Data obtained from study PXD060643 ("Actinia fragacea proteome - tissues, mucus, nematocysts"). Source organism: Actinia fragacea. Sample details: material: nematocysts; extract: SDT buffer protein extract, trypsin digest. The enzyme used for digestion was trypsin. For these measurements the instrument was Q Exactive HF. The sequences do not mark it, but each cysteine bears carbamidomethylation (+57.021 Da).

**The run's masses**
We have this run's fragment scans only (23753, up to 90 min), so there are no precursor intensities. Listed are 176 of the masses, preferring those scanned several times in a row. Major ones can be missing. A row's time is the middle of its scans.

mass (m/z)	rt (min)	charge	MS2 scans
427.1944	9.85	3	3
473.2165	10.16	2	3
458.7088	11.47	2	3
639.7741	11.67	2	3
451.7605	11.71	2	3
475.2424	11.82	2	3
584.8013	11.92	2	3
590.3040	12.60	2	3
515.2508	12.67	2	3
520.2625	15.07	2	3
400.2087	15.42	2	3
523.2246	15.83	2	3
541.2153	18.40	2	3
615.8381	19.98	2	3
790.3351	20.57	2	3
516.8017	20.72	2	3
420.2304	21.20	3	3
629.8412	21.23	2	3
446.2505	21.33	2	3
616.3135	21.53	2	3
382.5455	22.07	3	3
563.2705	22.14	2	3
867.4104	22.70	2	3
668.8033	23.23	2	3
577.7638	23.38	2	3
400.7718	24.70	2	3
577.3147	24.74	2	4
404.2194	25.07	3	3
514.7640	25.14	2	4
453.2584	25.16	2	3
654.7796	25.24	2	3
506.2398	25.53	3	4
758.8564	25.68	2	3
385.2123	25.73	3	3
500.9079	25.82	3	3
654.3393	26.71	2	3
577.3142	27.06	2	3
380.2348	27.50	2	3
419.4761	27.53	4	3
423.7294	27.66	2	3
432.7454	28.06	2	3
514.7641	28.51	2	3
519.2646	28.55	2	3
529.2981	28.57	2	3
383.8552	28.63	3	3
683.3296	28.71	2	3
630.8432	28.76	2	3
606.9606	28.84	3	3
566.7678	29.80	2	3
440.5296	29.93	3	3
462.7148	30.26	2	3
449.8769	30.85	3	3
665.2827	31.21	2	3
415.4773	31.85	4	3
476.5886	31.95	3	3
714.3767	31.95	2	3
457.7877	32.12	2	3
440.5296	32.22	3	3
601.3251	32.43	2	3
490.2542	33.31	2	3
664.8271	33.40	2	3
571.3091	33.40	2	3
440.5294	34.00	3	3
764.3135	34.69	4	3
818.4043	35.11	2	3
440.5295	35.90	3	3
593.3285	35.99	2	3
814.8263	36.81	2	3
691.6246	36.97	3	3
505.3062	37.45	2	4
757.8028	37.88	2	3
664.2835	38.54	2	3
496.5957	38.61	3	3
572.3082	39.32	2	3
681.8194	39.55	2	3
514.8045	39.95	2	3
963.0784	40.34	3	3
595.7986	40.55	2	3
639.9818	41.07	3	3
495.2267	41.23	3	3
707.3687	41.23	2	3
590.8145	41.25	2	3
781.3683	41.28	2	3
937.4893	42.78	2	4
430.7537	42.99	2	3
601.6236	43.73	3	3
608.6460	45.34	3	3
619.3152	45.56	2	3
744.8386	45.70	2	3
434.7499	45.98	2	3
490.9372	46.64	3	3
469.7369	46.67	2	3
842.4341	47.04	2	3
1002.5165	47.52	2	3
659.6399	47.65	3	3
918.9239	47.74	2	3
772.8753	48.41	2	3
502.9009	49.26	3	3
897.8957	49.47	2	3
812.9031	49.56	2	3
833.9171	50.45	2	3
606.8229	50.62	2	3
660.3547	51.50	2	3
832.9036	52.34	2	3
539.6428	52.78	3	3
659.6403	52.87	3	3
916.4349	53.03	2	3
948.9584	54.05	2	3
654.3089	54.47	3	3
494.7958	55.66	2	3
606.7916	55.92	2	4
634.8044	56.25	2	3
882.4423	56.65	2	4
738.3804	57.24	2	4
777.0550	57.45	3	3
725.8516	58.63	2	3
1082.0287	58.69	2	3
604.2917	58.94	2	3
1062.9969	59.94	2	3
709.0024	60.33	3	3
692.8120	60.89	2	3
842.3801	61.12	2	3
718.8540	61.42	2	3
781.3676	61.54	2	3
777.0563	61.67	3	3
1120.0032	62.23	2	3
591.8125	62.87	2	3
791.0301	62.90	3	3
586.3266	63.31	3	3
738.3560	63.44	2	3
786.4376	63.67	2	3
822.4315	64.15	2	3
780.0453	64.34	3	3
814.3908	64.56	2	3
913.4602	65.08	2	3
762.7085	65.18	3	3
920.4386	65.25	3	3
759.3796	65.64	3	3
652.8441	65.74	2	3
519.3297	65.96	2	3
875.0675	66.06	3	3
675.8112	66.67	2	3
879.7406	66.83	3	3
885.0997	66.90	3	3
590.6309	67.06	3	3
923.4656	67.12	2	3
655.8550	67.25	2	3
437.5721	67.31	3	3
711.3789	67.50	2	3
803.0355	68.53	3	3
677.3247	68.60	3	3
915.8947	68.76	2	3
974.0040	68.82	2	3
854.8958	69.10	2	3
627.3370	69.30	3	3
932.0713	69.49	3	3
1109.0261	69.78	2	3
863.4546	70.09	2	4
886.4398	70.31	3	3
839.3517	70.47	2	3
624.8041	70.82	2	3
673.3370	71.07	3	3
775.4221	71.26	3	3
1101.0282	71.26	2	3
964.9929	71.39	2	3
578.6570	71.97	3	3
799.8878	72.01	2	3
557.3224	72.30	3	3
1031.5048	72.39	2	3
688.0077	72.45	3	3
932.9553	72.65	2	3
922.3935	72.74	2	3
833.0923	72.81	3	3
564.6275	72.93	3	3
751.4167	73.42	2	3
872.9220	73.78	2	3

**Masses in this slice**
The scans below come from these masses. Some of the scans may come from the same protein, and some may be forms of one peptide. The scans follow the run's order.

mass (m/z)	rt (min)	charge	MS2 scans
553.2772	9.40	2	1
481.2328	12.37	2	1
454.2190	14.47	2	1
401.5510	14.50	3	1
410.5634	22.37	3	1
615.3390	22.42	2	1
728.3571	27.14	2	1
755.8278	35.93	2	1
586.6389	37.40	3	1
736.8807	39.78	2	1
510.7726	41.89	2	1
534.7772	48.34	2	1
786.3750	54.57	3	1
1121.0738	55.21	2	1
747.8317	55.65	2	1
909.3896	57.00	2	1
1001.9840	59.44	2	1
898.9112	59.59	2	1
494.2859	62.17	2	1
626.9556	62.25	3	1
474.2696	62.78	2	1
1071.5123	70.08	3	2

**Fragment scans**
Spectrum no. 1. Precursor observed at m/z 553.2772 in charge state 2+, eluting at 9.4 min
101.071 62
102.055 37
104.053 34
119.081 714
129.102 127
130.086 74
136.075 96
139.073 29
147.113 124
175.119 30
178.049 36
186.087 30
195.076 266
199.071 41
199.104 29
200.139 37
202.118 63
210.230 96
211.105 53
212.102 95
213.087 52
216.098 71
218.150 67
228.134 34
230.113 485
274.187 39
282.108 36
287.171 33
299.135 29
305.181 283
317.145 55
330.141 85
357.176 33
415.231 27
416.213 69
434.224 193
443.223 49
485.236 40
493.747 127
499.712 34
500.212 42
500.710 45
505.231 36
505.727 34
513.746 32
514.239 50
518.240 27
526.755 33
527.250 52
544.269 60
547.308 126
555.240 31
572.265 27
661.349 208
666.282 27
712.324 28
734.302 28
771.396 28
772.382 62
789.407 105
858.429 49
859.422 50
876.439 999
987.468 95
Likeliest peptide: TQSQNLESAK [99%]
Peak labels:
  101.071 Imm-Q
  102.055 Imm-E
  129.102 y1-H2O
  130.086 y1-NH3
  147.113 y1
  200.139 y2-H2O
  202.118 a2
  212.102 b2-H2O
  213.087 b2-NH3
  216.098 int. QS
  218.150 y2
  228.134 int. NL
  230.113 b2
  287.171 y3-H2O
  299.135 b3-H2O
  305.181 y3
  317.145 b3
  330.141 int. SQN
  357.176 int. NLE
  416.213 y4-H2O
  434.224 y4
  443.223 int. SQNL
  485.236 int. QNLE
  493.747 y9-H2O++
  544.269 prec-H2O++
  547.308 y5
  661.349 y6
  771.396 y7-H2O
  772.382 y7-NH3
  789.407 y7
  858.429 y8-H2O
  876.439 y8
  987.468 y9-NH3

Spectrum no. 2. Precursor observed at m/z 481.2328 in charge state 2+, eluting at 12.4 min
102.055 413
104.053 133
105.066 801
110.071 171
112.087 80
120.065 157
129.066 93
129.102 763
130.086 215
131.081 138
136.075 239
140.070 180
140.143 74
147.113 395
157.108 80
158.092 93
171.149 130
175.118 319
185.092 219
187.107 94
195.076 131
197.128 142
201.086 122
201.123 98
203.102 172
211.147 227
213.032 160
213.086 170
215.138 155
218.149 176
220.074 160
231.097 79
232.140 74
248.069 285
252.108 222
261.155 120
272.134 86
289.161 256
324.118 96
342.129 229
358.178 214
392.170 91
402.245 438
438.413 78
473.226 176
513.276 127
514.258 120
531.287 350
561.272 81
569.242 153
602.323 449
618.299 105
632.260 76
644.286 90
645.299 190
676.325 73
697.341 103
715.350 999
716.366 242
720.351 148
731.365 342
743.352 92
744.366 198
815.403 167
Likeliest peptide: ETEAEINR [99%]
Peak labels:
  102.055 a1
  112.087 Imm-R-NH3
  157.108 y1-H2O
  158.092 y1-NH3
  175.118 y1
  203.102 a2
  213.086 b2-H2O
  231.097 b2
  272.134 y2-NH3
  289.161 y2
  342.129 b3-H2O
  402.245 y3
  513.276 y4-H2O
  514.258 y4-NH3
  531.287 y4
  602.323 y5
  731.365 y6

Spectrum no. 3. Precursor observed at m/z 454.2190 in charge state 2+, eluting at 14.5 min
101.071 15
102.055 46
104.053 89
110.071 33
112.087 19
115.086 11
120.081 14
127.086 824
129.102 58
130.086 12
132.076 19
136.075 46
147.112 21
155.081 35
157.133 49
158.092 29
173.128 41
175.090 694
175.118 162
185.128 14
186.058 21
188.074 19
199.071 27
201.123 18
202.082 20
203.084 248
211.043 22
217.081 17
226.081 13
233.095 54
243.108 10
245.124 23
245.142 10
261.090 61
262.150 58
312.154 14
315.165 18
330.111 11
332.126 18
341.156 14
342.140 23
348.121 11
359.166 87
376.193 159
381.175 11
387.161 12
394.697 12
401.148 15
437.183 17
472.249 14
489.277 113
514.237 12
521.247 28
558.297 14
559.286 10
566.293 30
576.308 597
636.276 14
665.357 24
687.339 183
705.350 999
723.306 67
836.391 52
Likeliest peptide: AMESINSR [99%]
Peak labels:
  102.055 Imm-E
  104.053 Imm-M
  112.087 Imm-R-NH3
  158.092 y1-NH3
  173.128 int. SI-CO
  175.090 a2
  175.118 y1
  199.071 int. ES-H2O
  201.123 int. SI
  202.082 int. NS
  203.084 b2
  217.081 int. ES
  233.095 int. ME-CO
  245.124 y2-NH3
  245.142 y4++
  261.090 int. ME
  262.150 y2
  315.165 int. SIN
  330.111 int. MES-H2O
  332.126 b3
  348.121 int. MES
  359.166 y3-NH3
  376.193 y3
  401.148 b4-H2O
  472.249 y4-NH3
  489.277 y4
  558.297 y5-H2O
  559.286 y5-NH3
  576.308 y5
  687.339 y6-H2O
  705.350 y6
  836.391 y7

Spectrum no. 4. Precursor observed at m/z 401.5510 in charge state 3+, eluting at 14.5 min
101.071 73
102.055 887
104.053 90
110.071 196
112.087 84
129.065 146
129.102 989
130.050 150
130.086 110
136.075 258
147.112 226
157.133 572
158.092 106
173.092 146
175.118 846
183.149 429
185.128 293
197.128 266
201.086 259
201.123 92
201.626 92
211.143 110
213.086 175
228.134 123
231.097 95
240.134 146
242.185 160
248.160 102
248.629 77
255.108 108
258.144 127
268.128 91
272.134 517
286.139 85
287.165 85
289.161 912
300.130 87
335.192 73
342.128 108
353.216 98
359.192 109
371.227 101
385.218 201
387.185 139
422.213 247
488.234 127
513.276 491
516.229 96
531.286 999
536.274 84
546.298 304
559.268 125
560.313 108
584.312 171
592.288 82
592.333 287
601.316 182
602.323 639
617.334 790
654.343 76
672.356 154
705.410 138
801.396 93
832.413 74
Relative to scan 2, the neutral mass is about 241.18 Da heavier. Recurring here: scan 2's y1, y2, y4 and y5.
Likeliest peptide: LKETEAEINR [98%]
Peak labels:
  102.055 Imm-E
  112.087 Imm-R-NH3
  158.092 y1-NH3
  175.118 y1
  201.626 y3++
  242.185 b2
  272.134 y2-NH3
  289.161 y2
  353.216 b3-H2O
  359.192 int. KET
  371.227 b3
  385.218 y3-NH3
  488.234 int. KETE
  513.276 y4-H2O
  531.286 y4
  536.274 y9-H2O++
  584.312 y5-H2O
  601.316 b5
  602.323 y5
  654.343 b6-H2O
  672.356 b6
  801.396 b7
  832.413 y7

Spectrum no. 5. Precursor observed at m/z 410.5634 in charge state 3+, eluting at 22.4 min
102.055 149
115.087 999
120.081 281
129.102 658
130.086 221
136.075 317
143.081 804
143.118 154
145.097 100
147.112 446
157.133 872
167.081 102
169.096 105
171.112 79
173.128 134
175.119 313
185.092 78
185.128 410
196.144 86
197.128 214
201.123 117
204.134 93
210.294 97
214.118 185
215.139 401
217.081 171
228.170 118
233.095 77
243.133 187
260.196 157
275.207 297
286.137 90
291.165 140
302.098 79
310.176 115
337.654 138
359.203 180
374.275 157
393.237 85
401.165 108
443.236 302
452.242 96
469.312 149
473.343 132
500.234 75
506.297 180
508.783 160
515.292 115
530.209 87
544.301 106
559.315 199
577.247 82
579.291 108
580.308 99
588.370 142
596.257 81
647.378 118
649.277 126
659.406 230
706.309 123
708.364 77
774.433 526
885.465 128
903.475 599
Likeliest peptide: AAALEDADVVKK [99%]
Peak labels:
  102.055 Imm-E
  115.087 a2
  129.102 y1-H2O
  130.086 y1-NH3
  143.081 b2
  147.112 y1
  157.133 int. AL-CO
  185.128 int. AL
  214.118 b3
  215.139 int. LE-CO
  228.170 int. VK
  243.133 int. LE
  275.207 y2
  286.137 int. ADV
  302.098 int. DAD
  374.275 y3
  401.165 int. DADV
  443.236 y8-H2O++
  452.242 y8++
  473.343 y4
  508.783 y9++
  544.301 y10++
  588.370 y5
  659.406 y6
  774.433 y7
  885.465 y8-H2O
  903.475 y8

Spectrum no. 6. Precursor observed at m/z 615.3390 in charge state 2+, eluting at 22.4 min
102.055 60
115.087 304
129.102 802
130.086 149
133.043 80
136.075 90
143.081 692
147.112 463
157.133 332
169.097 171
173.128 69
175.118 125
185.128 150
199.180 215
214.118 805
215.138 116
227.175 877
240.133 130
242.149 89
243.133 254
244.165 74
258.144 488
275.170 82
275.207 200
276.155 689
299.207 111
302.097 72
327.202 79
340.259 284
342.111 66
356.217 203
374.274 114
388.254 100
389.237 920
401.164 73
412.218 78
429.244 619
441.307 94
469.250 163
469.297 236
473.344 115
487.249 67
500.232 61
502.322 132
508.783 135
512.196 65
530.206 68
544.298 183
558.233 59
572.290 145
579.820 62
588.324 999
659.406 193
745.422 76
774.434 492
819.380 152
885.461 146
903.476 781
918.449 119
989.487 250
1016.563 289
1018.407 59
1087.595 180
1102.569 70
The same neutral mass as scan 5, at another charge and at about the same time. Shared peaks include scan 5's y2, y3, y4, y6, y7, y8, y9++ and y10++.
Likeliest peptide: AAALEDADVVKK [99%]
Peak labels:
  102.055 Imm-E
  115.087 a2
  129.102 y1-H2O
  130.086 y1-NH3
  143.081 b2
  147.112 y1
  214.118 b3
  275.207 y2
  299.207 a4
  302.097 int. DAD
  327.202 b4
  374.274 y3
  401.164 int. DADV
  473.344 y4
  508.783 y9++
  544.298 y10++
  579.820 y11++
  659.406 y6
  774.434 y7
  885.461 y8-H2O
  903.476 y8
  1016.563 y9
  1087.595 y10

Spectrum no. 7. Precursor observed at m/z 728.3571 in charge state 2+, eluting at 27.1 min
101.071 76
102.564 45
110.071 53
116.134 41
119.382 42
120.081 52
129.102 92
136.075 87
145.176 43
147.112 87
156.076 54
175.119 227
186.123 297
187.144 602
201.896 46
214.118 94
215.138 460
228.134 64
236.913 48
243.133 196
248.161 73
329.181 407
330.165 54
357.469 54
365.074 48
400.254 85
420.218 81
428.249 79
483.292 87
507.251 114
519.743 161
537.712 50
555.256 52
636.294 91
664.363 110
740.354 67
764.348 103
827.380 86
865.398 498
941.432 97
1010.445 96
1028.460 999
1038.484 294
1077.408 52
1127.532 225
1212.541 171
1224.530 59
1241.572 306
Likeliest peptide: TLNVYTQE[Methyl]SSGSR [20%] / TLNVYTQESSGSR[Methyl] [20%]
Peak labels for the leading candidate:
  101.071 Imm-Q
  136.075 Imm-Y
  175.119 y1
  186.123 int. NV-CO
  187.144 a2
  214.118 int. NV
  215.138 b2
  228.134 int. LN
  329.181 b3
  400.254 a4
  428.249 b4
  636.294 y6
  764.348 y7
  865.398 y8
  1010.445 y9-H2O
  1028.460 y9
  1127.532 y10
  1241.572 y11

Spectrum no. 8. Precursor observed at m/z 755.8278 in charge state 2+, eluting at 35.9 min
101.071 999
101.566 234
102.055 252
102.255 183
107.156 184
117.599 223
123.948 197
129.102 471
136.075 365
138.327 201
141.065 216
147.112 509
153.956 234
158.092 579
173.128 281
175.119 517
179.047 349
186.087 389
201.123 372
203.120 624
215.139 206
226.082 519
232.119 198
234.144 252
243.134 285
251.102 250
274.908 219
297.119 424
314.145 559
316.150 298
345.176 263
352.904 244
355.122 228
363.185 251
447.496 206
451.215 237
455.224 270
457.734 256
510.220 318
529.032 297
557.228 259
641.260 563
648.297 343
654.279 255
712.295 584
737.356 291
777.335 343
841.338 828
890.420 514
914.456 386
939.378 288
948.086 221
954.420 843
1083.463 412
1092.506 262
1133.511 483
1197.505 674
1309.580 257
Likeliest peptide: NAQNELEAMM[Oxidation]ESK [95%]
Peak labels:
  101.071 Imm-Q
  102.055 Imm-E
  129.102 y1-H2O
  147.112 y1
  158.092 a2
  186.087 b2
  234.144 y2
  297.119 b3-NH3
  314.145 b3
  345.176 y3-H2O
  363.185 y3
  510.220 y4
  557.228 b5
  641.260 y5
  648.297 y6-CH4SO
  654.279 y11-H2O++
  712.295 y6
  777.335 y7-CH4SO
  841.338 y7
  890.420 y8-CH4SO
  954.420 y8
  1083.463 y9
  1133.511 y10-CH4SO
  1197.505 y10

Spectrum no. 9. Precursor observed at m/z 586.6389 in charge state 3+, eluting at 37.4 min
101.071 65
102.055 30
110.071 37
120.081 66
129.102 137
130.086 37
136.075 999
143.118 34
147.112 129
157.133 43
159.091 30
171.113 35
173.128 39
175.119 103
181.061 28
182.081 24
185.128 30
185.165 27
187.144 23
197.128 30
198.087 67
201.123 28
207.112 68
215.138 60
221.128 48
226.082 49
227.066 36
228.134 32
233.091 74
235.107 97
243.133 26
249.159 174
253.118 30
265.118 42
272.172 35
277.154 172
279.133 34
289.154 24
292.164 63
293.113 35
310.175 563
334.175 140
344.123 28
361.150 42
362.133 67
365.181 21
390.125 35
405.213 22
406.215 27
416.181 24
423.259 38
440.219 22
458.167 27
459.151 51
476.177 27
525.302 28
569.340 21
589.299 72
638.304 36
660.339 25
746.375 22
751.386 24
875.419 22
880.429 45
Likeliest peptide: LATLNEQLENEAKER [90%]
Peak labels:
  101.071 Imm-Q
  102.055 Imm-E
  157.133 a2
  175.119 y1
  185.128 b2
  365.181 y6-NH3++
  746.375 y6
  875.419 y7

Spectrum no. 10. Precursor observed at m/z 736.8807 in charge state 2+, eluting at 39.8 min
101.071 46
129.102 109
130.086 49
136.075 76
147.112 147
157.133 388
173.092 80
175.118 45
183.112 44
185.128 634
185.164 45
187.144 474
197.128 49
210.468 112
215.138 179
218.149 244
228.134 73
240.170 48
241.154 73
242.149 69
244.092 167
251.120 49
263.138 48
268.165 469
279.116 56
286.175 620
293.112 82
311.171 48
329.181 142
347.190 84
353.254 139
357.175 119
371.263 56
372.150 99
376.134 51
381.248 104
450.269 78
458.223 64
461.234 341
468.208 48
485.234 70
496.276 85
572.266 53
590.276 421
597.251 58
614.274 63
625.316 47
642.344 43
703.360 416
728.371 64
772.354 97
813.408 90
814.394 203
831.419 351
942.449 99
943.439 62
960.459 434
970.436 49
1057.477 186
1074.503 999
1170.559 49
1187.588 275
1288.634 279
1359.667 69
Compared with scan 9, the neutral mass is about 285.15 Da lighter. Recurring here: scan 9's b2. Shifted by that mass: that scan's y6 to 461.234 (y4 here), y7 to 590.276 (y5 here).
Likeliest peptide: LATLNEQLENEAK [99%]
Peak labels:
  101.071 Imm-Q
  129.102 y1-H2O
  130.086 y1-NH3
  147.112 y1
  157.133 a2
  173.092 int. AT
  185.128 b2
  187.144 int. TL-CO
  197.128 int. TL-H2O
  215.138 int. TL
  218.149 y2
  228.134 int. LN
  242.149 int. QL
  244.092 int. NE
  268.165 b3-H2O
  286.175 b3
  329.181 y3-H2O
  347.190 y3
  357.175 int. LNE
  372.150 int. NEQ
  381.248 b4-H2O
  458.223 int. TLNE
  461.234 y4
  485.234 int. LNEQ
  496.276 b5-NH3
  572.266 y5-H2O
  590.276 y5
  625.316 b6-NH3
  642.344 b6
  703.360 y6
  728.371 prec-NH3++
  813.408 y7-H2O
  814.394 y7-NH3
  831.419 y7
  942.449 y8-H2O
  943.439 y8-NH3
  960.459 y8
  1057.477 y9-NH3
  1074.503 y9
  1170.559 y10-NH3
  1187.588 y10
  1288.634 y11
  1359.667 y12

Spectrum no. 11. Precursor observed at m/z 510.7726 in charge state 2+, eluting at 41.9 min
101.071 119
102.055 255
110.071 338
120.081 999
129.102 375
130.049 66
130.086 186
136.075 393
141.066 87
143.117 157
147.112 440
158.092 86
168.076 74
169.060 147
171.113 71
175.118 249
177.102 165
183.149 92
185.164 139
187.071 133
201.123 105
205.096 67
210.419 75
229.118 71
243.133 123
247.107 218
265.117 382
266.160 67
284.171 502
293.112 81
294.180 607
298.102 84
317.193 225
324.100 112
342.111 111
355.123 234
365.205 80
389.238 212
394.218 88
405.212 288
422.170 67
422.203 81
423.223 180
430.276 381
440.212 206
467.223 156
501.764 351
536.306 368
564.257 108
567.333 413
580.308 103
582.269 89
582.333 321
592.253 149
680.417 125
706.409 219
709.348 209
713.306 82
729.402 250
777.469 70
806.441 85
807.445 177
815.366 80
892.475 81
Likeliest peptide: QGEGIIEFK [99%]
Peak labels:
  101.071 a1
  102.055 Imm-E
  120.081 Imm-F
  129.102 y1-H2O
  130.086 y1-NH3
  147.112 y1
  158.092 a2
  168.076 b2-H2O
  169.060 b2-NH3
  294.180 y2
  298.102 b3-NH3
  355.123 b4-NH3
  405.212 y3-H2O
  423.223 y3
  467.223 b5-H2O
  501.764 prec-H2O++
  536.306 y4
  580.308 b6-H2O
  706.409 y6
  709.348 b7-H2O
  892.475 y8

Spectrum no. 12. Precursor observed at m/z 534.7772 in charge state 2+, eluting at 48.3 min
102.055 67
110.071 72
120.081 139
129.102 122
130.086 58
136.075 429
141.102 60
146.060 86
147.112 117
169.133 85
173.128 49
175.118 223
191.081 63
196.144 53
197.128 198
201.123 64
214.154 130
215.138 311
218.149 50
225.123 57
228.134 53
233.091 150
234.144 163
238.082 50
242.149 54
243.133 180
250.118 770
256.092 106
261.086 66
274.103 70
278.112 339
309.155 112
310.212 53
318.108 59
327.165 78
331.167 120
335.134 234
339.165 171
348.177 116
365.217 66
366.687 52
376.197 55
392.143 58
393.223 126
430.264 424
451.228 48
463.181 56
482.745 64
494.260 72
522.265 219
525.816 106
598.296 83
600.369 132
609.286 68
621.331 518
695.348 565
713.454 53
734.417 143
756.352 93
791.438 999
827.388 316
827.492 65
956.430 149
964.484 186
Likeliest peptide: NYGIVEFAR [99%]
Peak labels:
  102.055 Imm-E
  120.081 Imm-F
  136.075 Imm-Y
  175.118 y1
  250.118 a2
  261.086 b2-NH3
  278.112 b2
  318.108 b3-NH3
  335.134 b3
  376.197 y3-NH3
  393.223 y3
  522.265 y4
  621.331 y5
  734.417 y6
  791.438 y7
Apparently also in the isolation window: IEAFDEFAK (2+), giving y1 147.112, y2 218.149, b2 243.133, y3 365.217, y4 494.260, y5 609.286, y6 756.352, y7 827.388, y8 956.430

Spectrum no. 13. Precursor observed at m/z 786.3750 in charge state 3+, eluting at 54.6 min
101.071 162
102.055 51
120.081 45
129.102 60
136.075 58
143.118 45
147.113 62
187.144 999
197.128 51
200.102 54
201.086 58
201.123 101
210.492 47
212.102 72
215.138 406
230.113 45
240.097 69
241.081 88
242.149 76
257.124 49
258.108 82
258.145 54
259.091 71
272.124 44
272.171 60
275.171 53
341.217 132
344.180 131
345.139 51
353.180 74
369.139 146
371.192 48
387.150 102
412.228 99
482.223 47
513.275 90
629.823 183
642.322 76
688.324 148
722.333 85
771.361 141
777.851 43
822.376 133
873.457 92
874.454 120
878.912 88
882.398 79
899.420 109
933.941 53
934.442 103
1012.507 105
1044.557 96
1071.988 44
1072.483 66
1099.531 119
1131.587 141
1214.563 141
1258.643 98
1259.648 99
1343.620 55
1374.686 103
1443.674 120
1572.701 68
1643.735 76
Likeliest peptide: TLEEQLAETQDSLQEETHQK [99%]
Peak labels:
  101.071 Imm-Q
  102.055 Imm-E
  129.102 y1-H2O
  147.113 y1
  187.144 a2
  197.128 b2-H2O
  201.086 int. AE
  201.123 int. SL
  212.102 int. TQ-H2O
  215.138 b2
  230.113 int. TQ
  240.097 int. EQ-H2O
  241.081 int. EE-H2O
  242.149 int. QL
  258.108 int. EQ
  258.145 y2-NH3
  259.091 int. EE
  275.171 y2
  344.180 b3
  345.139 int. TQD
  353.180 int. EQL-H2O
  369.139 int. EEQ-H2O
  371.192 int. EQL
  387.150 int. EEQ
  412.228 y3
  513.275 y4
  642.322 y5
  722.333 y12++
  771.361 y6
  777.851 y13-H2O++
  822.376 y14++
  878.912 y15++
  882.398 y7-NH3
  899.420 y7
  933.941 y16-H2O++
  934.442 y16-NH3++
  1012.507 y8
  1071.988 y18++
  1072.483 y18++ 13C
  1099.531 y9
  1214.563 y10
  1443.674 y12
  1572.701 y13
  1643.735 y14

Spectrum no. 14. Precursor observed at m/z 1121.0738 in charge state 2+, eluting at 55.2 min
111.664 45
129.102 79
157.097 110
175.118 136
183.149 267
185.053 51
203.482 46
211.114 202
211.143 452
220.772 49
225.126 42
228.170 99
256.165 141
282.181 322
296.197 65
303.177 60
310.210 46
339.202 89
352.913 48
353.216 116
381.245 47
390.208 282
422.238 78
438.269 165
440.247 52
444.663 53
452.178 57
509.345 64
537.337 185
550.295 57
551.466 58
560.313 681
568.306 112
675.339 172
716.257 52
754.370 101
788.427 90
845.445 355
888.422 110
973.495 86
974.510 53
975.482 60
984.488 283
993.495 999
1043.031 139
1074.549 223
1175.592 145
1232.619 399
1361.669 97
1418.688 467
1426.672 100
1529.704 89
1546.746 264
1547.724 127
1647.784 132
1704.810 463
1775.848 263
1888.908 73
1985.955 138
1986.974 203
Likeliest peptide: GVVPLAGTQGEGTTQGLDGLSQR [99%]
Peak labels:
  129.102 a2
  157.097 b2
  175.118 y1
  183.149 int. PL-CO
  211.143 int. PL
  228.170 a3
  256.165 b3
  282.181 int. PLA
  296.197 int. VVP
  303.177 y2
  310.210 int. VPL
  339.202 int. PLAG
  353.216 b4
  381.245 int. VPLA
  390.208 y3
  440.247 int. PLAGT
  509.345 a6
  537.337 b6
  560.313 y5
  568.306 int. PLAGTQ
  675.339 y6
  788.427 y7
  845.445 y8
  888.422 y18++
  973.495 y9
  984.488 y20-H2O++
  993.495 y20++
  1043.031 y21++
  1074.549 y10
  1175.592 y11
  1232.619 y12
  1361.669 y13
  1418.688 y14
  1529.704 y15-NH3
  1546.746 y15
  1647.784 y16
  1704.810 y17
  1775.848 y18
  1888.908 y19

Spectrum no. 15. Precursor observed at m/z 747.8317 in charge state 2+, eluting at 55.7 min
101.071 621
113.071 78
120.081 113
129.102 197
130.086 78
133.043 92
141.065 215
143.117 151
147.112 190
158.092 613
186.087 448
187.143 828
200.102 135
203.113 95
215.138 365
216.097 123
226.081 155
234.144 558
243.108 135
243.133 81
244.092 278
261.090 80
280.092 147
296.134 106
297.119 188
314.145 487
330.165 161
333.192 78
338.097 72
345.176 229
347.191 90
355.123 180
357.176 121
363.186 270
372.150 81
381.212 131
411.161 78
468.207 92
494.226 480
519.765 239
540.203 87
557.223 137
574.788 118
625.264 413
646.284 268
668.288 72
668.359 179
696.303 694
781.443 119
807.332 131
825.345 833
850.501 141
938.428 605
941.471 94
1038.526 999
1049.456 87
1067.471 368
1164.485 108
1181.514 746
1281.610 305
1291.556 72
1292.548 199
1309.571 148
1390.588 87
Compared with scan 8, the neutral mass is about 15.99 Da lighter. Shared peaks include scan 8's b2, b3, y1, y2 and y3. Moved by the same mass: scan 8's y4 to 494.226, y5 to 625.264, y6 to 696.303, y7 to 825.345, y8 to 938.428.
Likeliest peptide: NAQNELEAMMESK [99%]
Peak labels:
  101.071 Imm-Q
  129.102 y1-H2O
  130.086 y1-NH3
  147.112 y1
  158.092 a2
  186.087 b2
  200.102 int. AQ
  215.138 int. EL-CO
  216.097 int. NE-CO
  226.081 int. NE-H2O
  234.144 y2
  243.108 int. QN
  243.133 int. EL
  244.092 int. NE
  261.090 int. ME
  296.134 b3-H2O
  297.119 b3-NH3
  314.145 b3
  345.176 y3-H2O
  357.176 int. NEL
  363.186 y3
  372.150 int. QNE
  411.161 b4-NH3
  494.226 y4
  540.203 b5-NH3
  625.264 y5
  646.284 y11-H2O++
  696.303 y6
  807.332 y7-H2O
  825.345 y7
  938.428 y8
  1049.456 y9-H2O
  1067.471 y9
  1164.485 y10-NH3
  1181.514 y10
  1291.556 y11-H2O
  1292.548 y11-NH3
  1309.571 y11

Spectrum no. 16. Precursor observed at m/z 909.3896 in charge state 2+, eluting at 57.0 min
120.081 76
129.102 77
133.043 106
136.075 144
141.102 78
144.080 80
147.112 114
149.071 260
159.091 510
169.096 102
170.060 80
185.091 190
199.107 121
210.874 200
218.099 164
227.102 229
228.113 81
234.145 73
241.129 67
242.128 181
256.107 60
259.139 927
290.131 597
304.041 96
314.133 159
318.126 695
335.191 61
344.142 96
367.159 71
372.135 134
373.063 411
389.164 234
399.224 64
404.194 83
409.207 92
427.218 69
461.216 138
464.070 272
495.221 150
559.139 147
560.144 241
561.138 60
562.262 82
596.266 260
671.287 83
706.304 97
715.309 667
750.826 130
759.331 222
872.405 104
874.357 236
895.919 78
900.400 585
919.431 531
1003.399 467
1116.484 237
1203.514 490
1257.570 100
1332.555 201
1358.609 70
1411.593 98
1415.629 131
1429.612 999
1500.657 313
Likeliest peptide: WMAPESIEDYTCTSK [99%]
Peak labels:
  129.102 y1-H2O
  133.043 Imm-C(cam)
  136.075 Imm-Y
  141.102 int. AP-CO
  147.112 y1
  159.091 Imm-W
  169.096 int. AP
  199.107 int. PE-CO
  227.102 int. PE
  234.145 y2
  290.131 a2
  314.133 int. PES
  318.126 b2
  335.191 y3
  389.164 b3
  427.218 int. PESI
  495.221 y4
  596.266 y5
  671.287 int. PESIED
  706.304 y12-H2O++
  715.309 y12++
  750.826 y13++
  759.331 y6
  874.357 y7
  1003.399 y8
  1116.484 y9
  1203.514 y10
  1332.555 y11
  1411.593 y12-H2O
  1429.612 y12
  1500.657 y13

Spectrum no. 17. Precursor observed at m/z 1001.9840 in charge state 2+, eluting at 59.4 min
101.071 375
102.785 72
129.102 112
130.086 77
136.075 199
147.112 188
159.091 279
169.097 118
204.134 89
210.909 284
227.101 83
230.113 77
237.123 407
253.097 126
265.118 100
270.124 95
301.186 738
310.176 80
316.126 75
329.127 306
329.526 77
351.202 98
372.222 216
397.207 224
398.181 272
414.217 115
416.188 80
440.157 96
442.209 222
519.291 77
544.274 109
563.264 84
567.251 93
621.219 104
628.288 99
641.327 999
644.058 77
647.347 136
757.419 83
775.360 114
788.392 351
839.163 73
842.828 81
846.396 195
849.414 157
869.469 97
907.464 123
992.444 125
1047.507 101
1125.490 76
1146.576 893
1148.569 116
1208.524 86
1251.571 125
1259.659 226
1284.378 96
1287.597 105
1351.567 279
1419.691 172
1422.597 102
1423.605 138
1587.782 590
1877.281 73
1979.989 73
Likeliest peptide: WTQPACLPTDSVQFAPGK [99%]
Peak labels:
  101.071 Imm-Q
  129.102 y1-H2O
  130.086 y1-NH3
  147.112 y1
  159.091 Imm-W
  204.134 y2
  270.124 b2-H2O
  301.186 y3
  329.127 int. PAC
  372.222 y4
  398.181 b3-H2O
  416.188 b3
  442.209 int. PACL
  519.291 y5
  567.251 b5-NH3
  628.288 int. PTDSVQ
  647.347 y6
  849.414 y16-H2O++
  1146.576 y11
  1259.659 y12
  1419.691 y13
  1587.782 y15

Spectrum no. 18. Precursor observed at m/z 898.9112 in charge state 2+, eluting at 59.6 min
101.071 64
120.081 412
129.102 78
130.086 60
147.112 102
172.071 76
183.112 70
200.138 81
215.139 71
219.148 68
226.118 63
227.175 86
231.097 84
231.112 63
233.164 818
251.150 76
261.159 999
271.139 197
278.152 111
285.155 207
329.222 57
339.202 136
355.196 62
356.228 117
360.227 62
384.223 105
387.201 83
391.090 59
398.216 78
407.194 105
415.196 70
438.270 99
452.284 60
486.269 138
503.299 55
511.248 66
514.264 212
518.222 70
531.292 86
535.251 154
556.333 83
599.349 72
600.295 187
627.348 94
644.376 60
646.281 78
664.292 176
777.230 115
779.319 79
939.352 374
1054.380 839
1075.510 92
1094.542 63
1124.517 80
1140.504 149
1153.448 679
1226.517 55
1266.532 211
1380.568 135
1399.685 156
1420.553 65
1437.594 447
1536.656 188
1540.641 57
Likeliest peptide: LFVGNLVDCDEQEMK [99%]
Peak labels:
  101.071 Imm-Q
  120.081 Imm-F
  129.102 y1-H2O
  130.086 y1-NH3
  147.112 y1
  172.071 int. GN
  233.164 a2
  261.159 b2
  271.139 int. VGN
  278.152 y2
  285.155 int. GNL
  360.227 b3
  384.223 int. VGNL
  391.090 int. DCD
  407.194 y3
  503.299 a5
  514.264 b5-NH3
  518.222 y4-NH3
  531.292 b5
  535.251 y4
  627.348 b6-NH3
  644.376 b6
  646.281 y5-H2O
  664.292 y5
  779.319 y6
  939.352 y7
  1054.380 y8
  1153.448 y9
  1266.532 y10
  1380.568 y11
  1420.553 y12-NH3
  1437.594 y12
  1536.656 y13

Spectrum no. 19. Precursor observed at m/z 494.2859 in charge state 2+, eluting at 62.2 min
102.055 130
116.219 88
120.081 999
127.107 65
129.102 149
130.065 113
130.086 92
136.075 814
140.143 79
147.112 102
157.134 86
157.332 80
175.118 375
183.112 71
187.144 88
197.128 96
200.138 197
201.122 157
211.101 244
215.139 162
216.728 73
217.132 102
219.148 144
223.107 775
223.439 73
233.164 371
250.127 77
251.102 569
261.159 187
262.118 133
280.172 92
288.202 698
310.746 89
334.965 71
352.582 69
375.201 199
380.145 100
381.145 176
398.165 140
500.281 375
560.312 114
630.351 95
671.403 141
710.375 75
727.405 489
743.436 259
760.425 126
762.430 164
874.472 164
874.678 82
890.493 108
Likeliest peptide: LFNIPDIR [99%]
Peak labels:
  120.081 Imm-F
  175.118 y1
  233.164 a2
  261.159 b2
  288.202 y2
  375.201 b3
  500.281 y4
  710.375 y6-NH3
  727.405 y6
  874.472 y7

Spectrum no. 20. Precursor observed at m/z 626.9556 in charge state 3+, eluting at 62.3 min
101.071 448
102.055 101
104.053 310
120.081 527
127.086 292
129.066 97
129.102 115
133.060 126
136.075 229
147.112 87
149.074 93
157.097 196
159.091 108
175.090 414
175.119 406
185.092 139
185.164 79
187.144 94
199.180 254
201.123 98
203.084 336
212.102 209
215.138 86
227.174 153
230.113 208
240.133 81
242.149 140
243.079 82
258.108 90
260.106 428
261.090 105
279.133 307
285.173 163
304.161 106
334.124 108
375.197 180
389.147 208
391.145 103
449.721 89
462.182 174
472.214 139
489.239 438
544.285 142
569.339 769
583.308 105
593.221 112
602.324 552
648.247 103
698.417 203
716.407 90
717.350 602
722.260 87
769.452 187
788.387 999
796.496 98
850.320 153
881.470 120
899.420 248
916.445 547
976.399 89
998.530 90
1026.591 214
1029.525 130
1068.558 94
Likeliest peptide: AMMQMEQLQADLNAER [99%]
Peak labels:
  101.071 Imm-Q
  102.055 Imm-E
  104.053 Imm-M
  175.090 a2
  175.119 y1
  203.084 b2
  230.113 int. EQ-CO
  242.149 int. QL
  243.079 int. ME-H2O
  258.108 int. EQ
  260.106 int. MQ
  261.090 int. ME
  304.161 y2
  334.124 b3
  375.197 y3
  389.147 int. QME
  391.145 int. MMQ
  449.721 y8-H2O++
  462.182 b4
  472.214 y4-NH3
  489.239 y4
  593.221 b5
  602.324 y5
  717.350 y6
  722.260 b6
  788.387 y7
  850.320 b7
  899.420 y8-NH3
  916.445 y8
  1029.525 y9

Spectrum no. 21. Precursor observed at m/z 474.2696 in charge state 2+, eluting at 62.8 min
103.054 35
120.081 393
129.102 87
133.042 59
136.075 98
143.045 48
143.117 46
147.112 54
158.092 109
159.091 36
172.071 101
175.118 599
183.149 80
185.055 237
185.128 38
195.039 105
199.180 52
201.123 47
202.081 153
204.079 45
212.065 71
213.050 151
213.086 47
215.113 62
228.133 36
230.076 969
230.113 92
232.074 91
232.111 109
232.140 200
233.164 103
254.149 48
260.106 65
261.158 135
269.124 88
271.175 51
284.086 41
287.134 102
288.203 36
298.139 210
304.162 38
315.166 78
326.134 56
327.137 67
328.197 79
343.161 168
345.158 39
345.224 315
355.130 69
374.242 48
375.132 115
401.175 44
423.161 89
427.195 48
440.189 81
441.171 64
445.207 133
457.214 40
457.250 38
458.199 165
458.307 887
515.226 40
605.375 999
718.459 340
Likeliest peptide: DNLFLLGR [99%]
Peak labels:
  120.081 Imm-F
  158.092 y1-NH3
  175.118 y1
  202.081 a2
  212.065 b2-H2O
  213.050 b2-NH3
  215.113 y2-NH3
  228.133 int. NL
  230.076 b2
  232.140 y2
  233.164 int. LF-CO
  261.158 int. LF
  315.166 a3
  326.134 b3-NH3
  328.197 y3-NH3
  343.161 b3
  345.224 y3
  374.242 int. LFL
  458.307 y4
  605.375 y5
  718.459 y6

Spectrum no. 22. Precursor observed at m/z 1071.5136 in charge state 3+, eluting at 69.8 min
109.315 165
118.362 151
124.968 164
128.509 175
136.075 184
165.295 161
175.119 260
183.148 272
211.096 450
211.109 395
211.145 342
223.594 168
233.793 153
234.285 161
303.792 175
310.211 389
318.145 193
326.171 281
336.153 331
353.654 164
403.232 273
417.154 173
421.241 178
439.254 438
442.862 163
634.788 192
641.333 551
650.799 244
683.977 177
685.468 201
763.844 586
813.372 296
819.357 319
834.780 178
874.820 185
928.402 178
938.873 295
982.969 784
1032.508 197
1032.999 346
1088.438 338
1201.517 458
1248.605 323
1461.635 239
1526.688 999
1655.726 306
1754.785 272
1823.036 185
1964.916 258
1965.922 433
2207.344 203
Likeliest peptide: YATICQQNGIVPIVEPEVLCDGDHSLER [90%]
Peak labels:
  136.075 Imm-Y
  175.119 y1
  183.148 int. PI-CO
  211.145 int. PI
  310.211 int. IVP
  318.145 b3-H2O
  326.171 int. VEP
  336.153 b3
  417.154 int. CQQ
  439.254 int. PIVE
  641.333 y5
  650.799 y11++
  763.844 y13++
  813.372 y7
  819.357 y14-H2O++
  928.402 y8
  982.969 y17++
  1032.508 y18++
  1088.438 y9
  1201.517 y10
  1248.605 b11
  1526.688 y13
  1655.726 y14
  1754.785 y15
  1964.916 y17
  1965.922 y17 13C

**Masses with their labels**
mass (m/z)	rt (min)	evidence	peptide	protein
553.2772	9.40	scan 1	TQSQNLESAK	Myosin-10-like (A0A6P8J216)
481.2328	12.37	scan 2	ETEAEINR	Myosin-10-like (A0A6P8J216)
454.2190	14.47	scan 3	AMESINSR	Large ribosomal subunit protein eL30 (A0A6P8GXA6)
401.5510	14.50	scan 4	LKETEAEINR	Myosin-10-like (A0A6P8J216)
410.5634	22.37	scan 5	AAALEDADVVKK	Myosin-10-like (A0A6P8J216)
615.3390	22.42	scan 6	AAALEDADVVKK	Myosin-10-like (A0A6P8J216)
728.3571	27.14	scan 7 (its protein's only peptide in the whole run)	TLNVYTQE[Methyl]SSGSR (only a guess)	Chymotrypsin-like elastase family member 2A (A0A6P8HBZ9), if the peptide is right (rests on one peptide)
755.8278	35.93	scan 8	NAQNELEAMM[Oxidation]ESK	Myosin-10-like (A0A6P8J216)
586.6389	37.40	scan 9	LATLNEQLENEAKER	Myosin-10-like (A0A6P8J216)
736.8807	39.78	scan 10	LATLNEQLENEAK	Myosin-10-like (A0A6P8J216)
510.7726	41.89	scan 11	QGEGIIEFK	Serine/arginine-rich splicing factor 6-like (A0A6P8HMH8)
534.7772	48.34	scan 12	NYGIVEFAR	Paraspeckle component 1-like (A0A6P8H8D3)
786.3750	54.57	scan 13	TLEEQLAETQDSLQEETHQK	Myosin-10-like (A0A6P8J216)
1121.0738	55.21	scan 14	GVVPLAGTQGEGTTQGLDGLSQR	Fructose-bisphosphate aldolase (A0A6P8H7K2)
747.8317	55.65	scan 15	NAQNELEAMMESK	Myosin-10-like (A0A6P8J216)
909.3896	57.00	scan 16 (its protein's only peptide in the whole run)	WMAPESIEDYTCTSK	receptor protein-tyrosine kinase (A0A6P8HVH2) (rests on one peptide)
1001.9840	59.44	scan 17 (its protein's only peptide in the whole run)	WTQPACLPTDSVQFAPGK	Chymotrypsin-like elastase family member 2A (A0A6P8HBZ9) (rests on one peptide)
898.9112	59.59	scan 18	LFVGNLVDCDEQEMK	Paraspeckle component 1-like (A0A6P8H8D3)
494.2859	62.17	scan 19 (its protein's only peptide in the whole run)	LFNIPDIR	Phenylalanine--tRNA ligase, mitochondrial (A0A6P8IA96) (rests on one peptide)
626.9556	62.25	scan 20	AMMQMEQLQADLNAER	Myosin-10-like (A0A6P8J216)
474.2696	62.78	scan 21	DNLFLLGR	Paraspeckle component 1-like (A0A6P8H8D3)
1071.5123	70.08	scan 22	YATICQQNGIVPIVEPEVLCDGDHSLER	Fructose-bisphosphate aldolase (A0A6P8H7K2)

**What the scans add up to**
- Scans 1, 2, 4, 5, 6, 8, 9, 10, 13, 15 and 20: 9 peptides of Myosin-10-like (LOC116307794, A0A6P8J216, Actinia tenebrosa). These scans cover residues 1300-1319, 1326-1335, 1372-1383, 1496-1508, 1750-1775 and 1811-1825 of its 1961 residues.
- Scans 12, 18 and 21: 3 peptides of Paraspeckle component 1-like (LOC116289899, A0A6P8H8D3, Actinia tenebrosa). These scans cover residues 78-92, 190-198 and 211-218 of its 488 residues.
- Scans 14 and 22: 2 peptides of Fructose-bisphosphate aldolase (LOC116288771, A0A6P8H7K2, Actinia tenebrosa). These scans cover residues 109-131 and 171-198 of its 359 residues.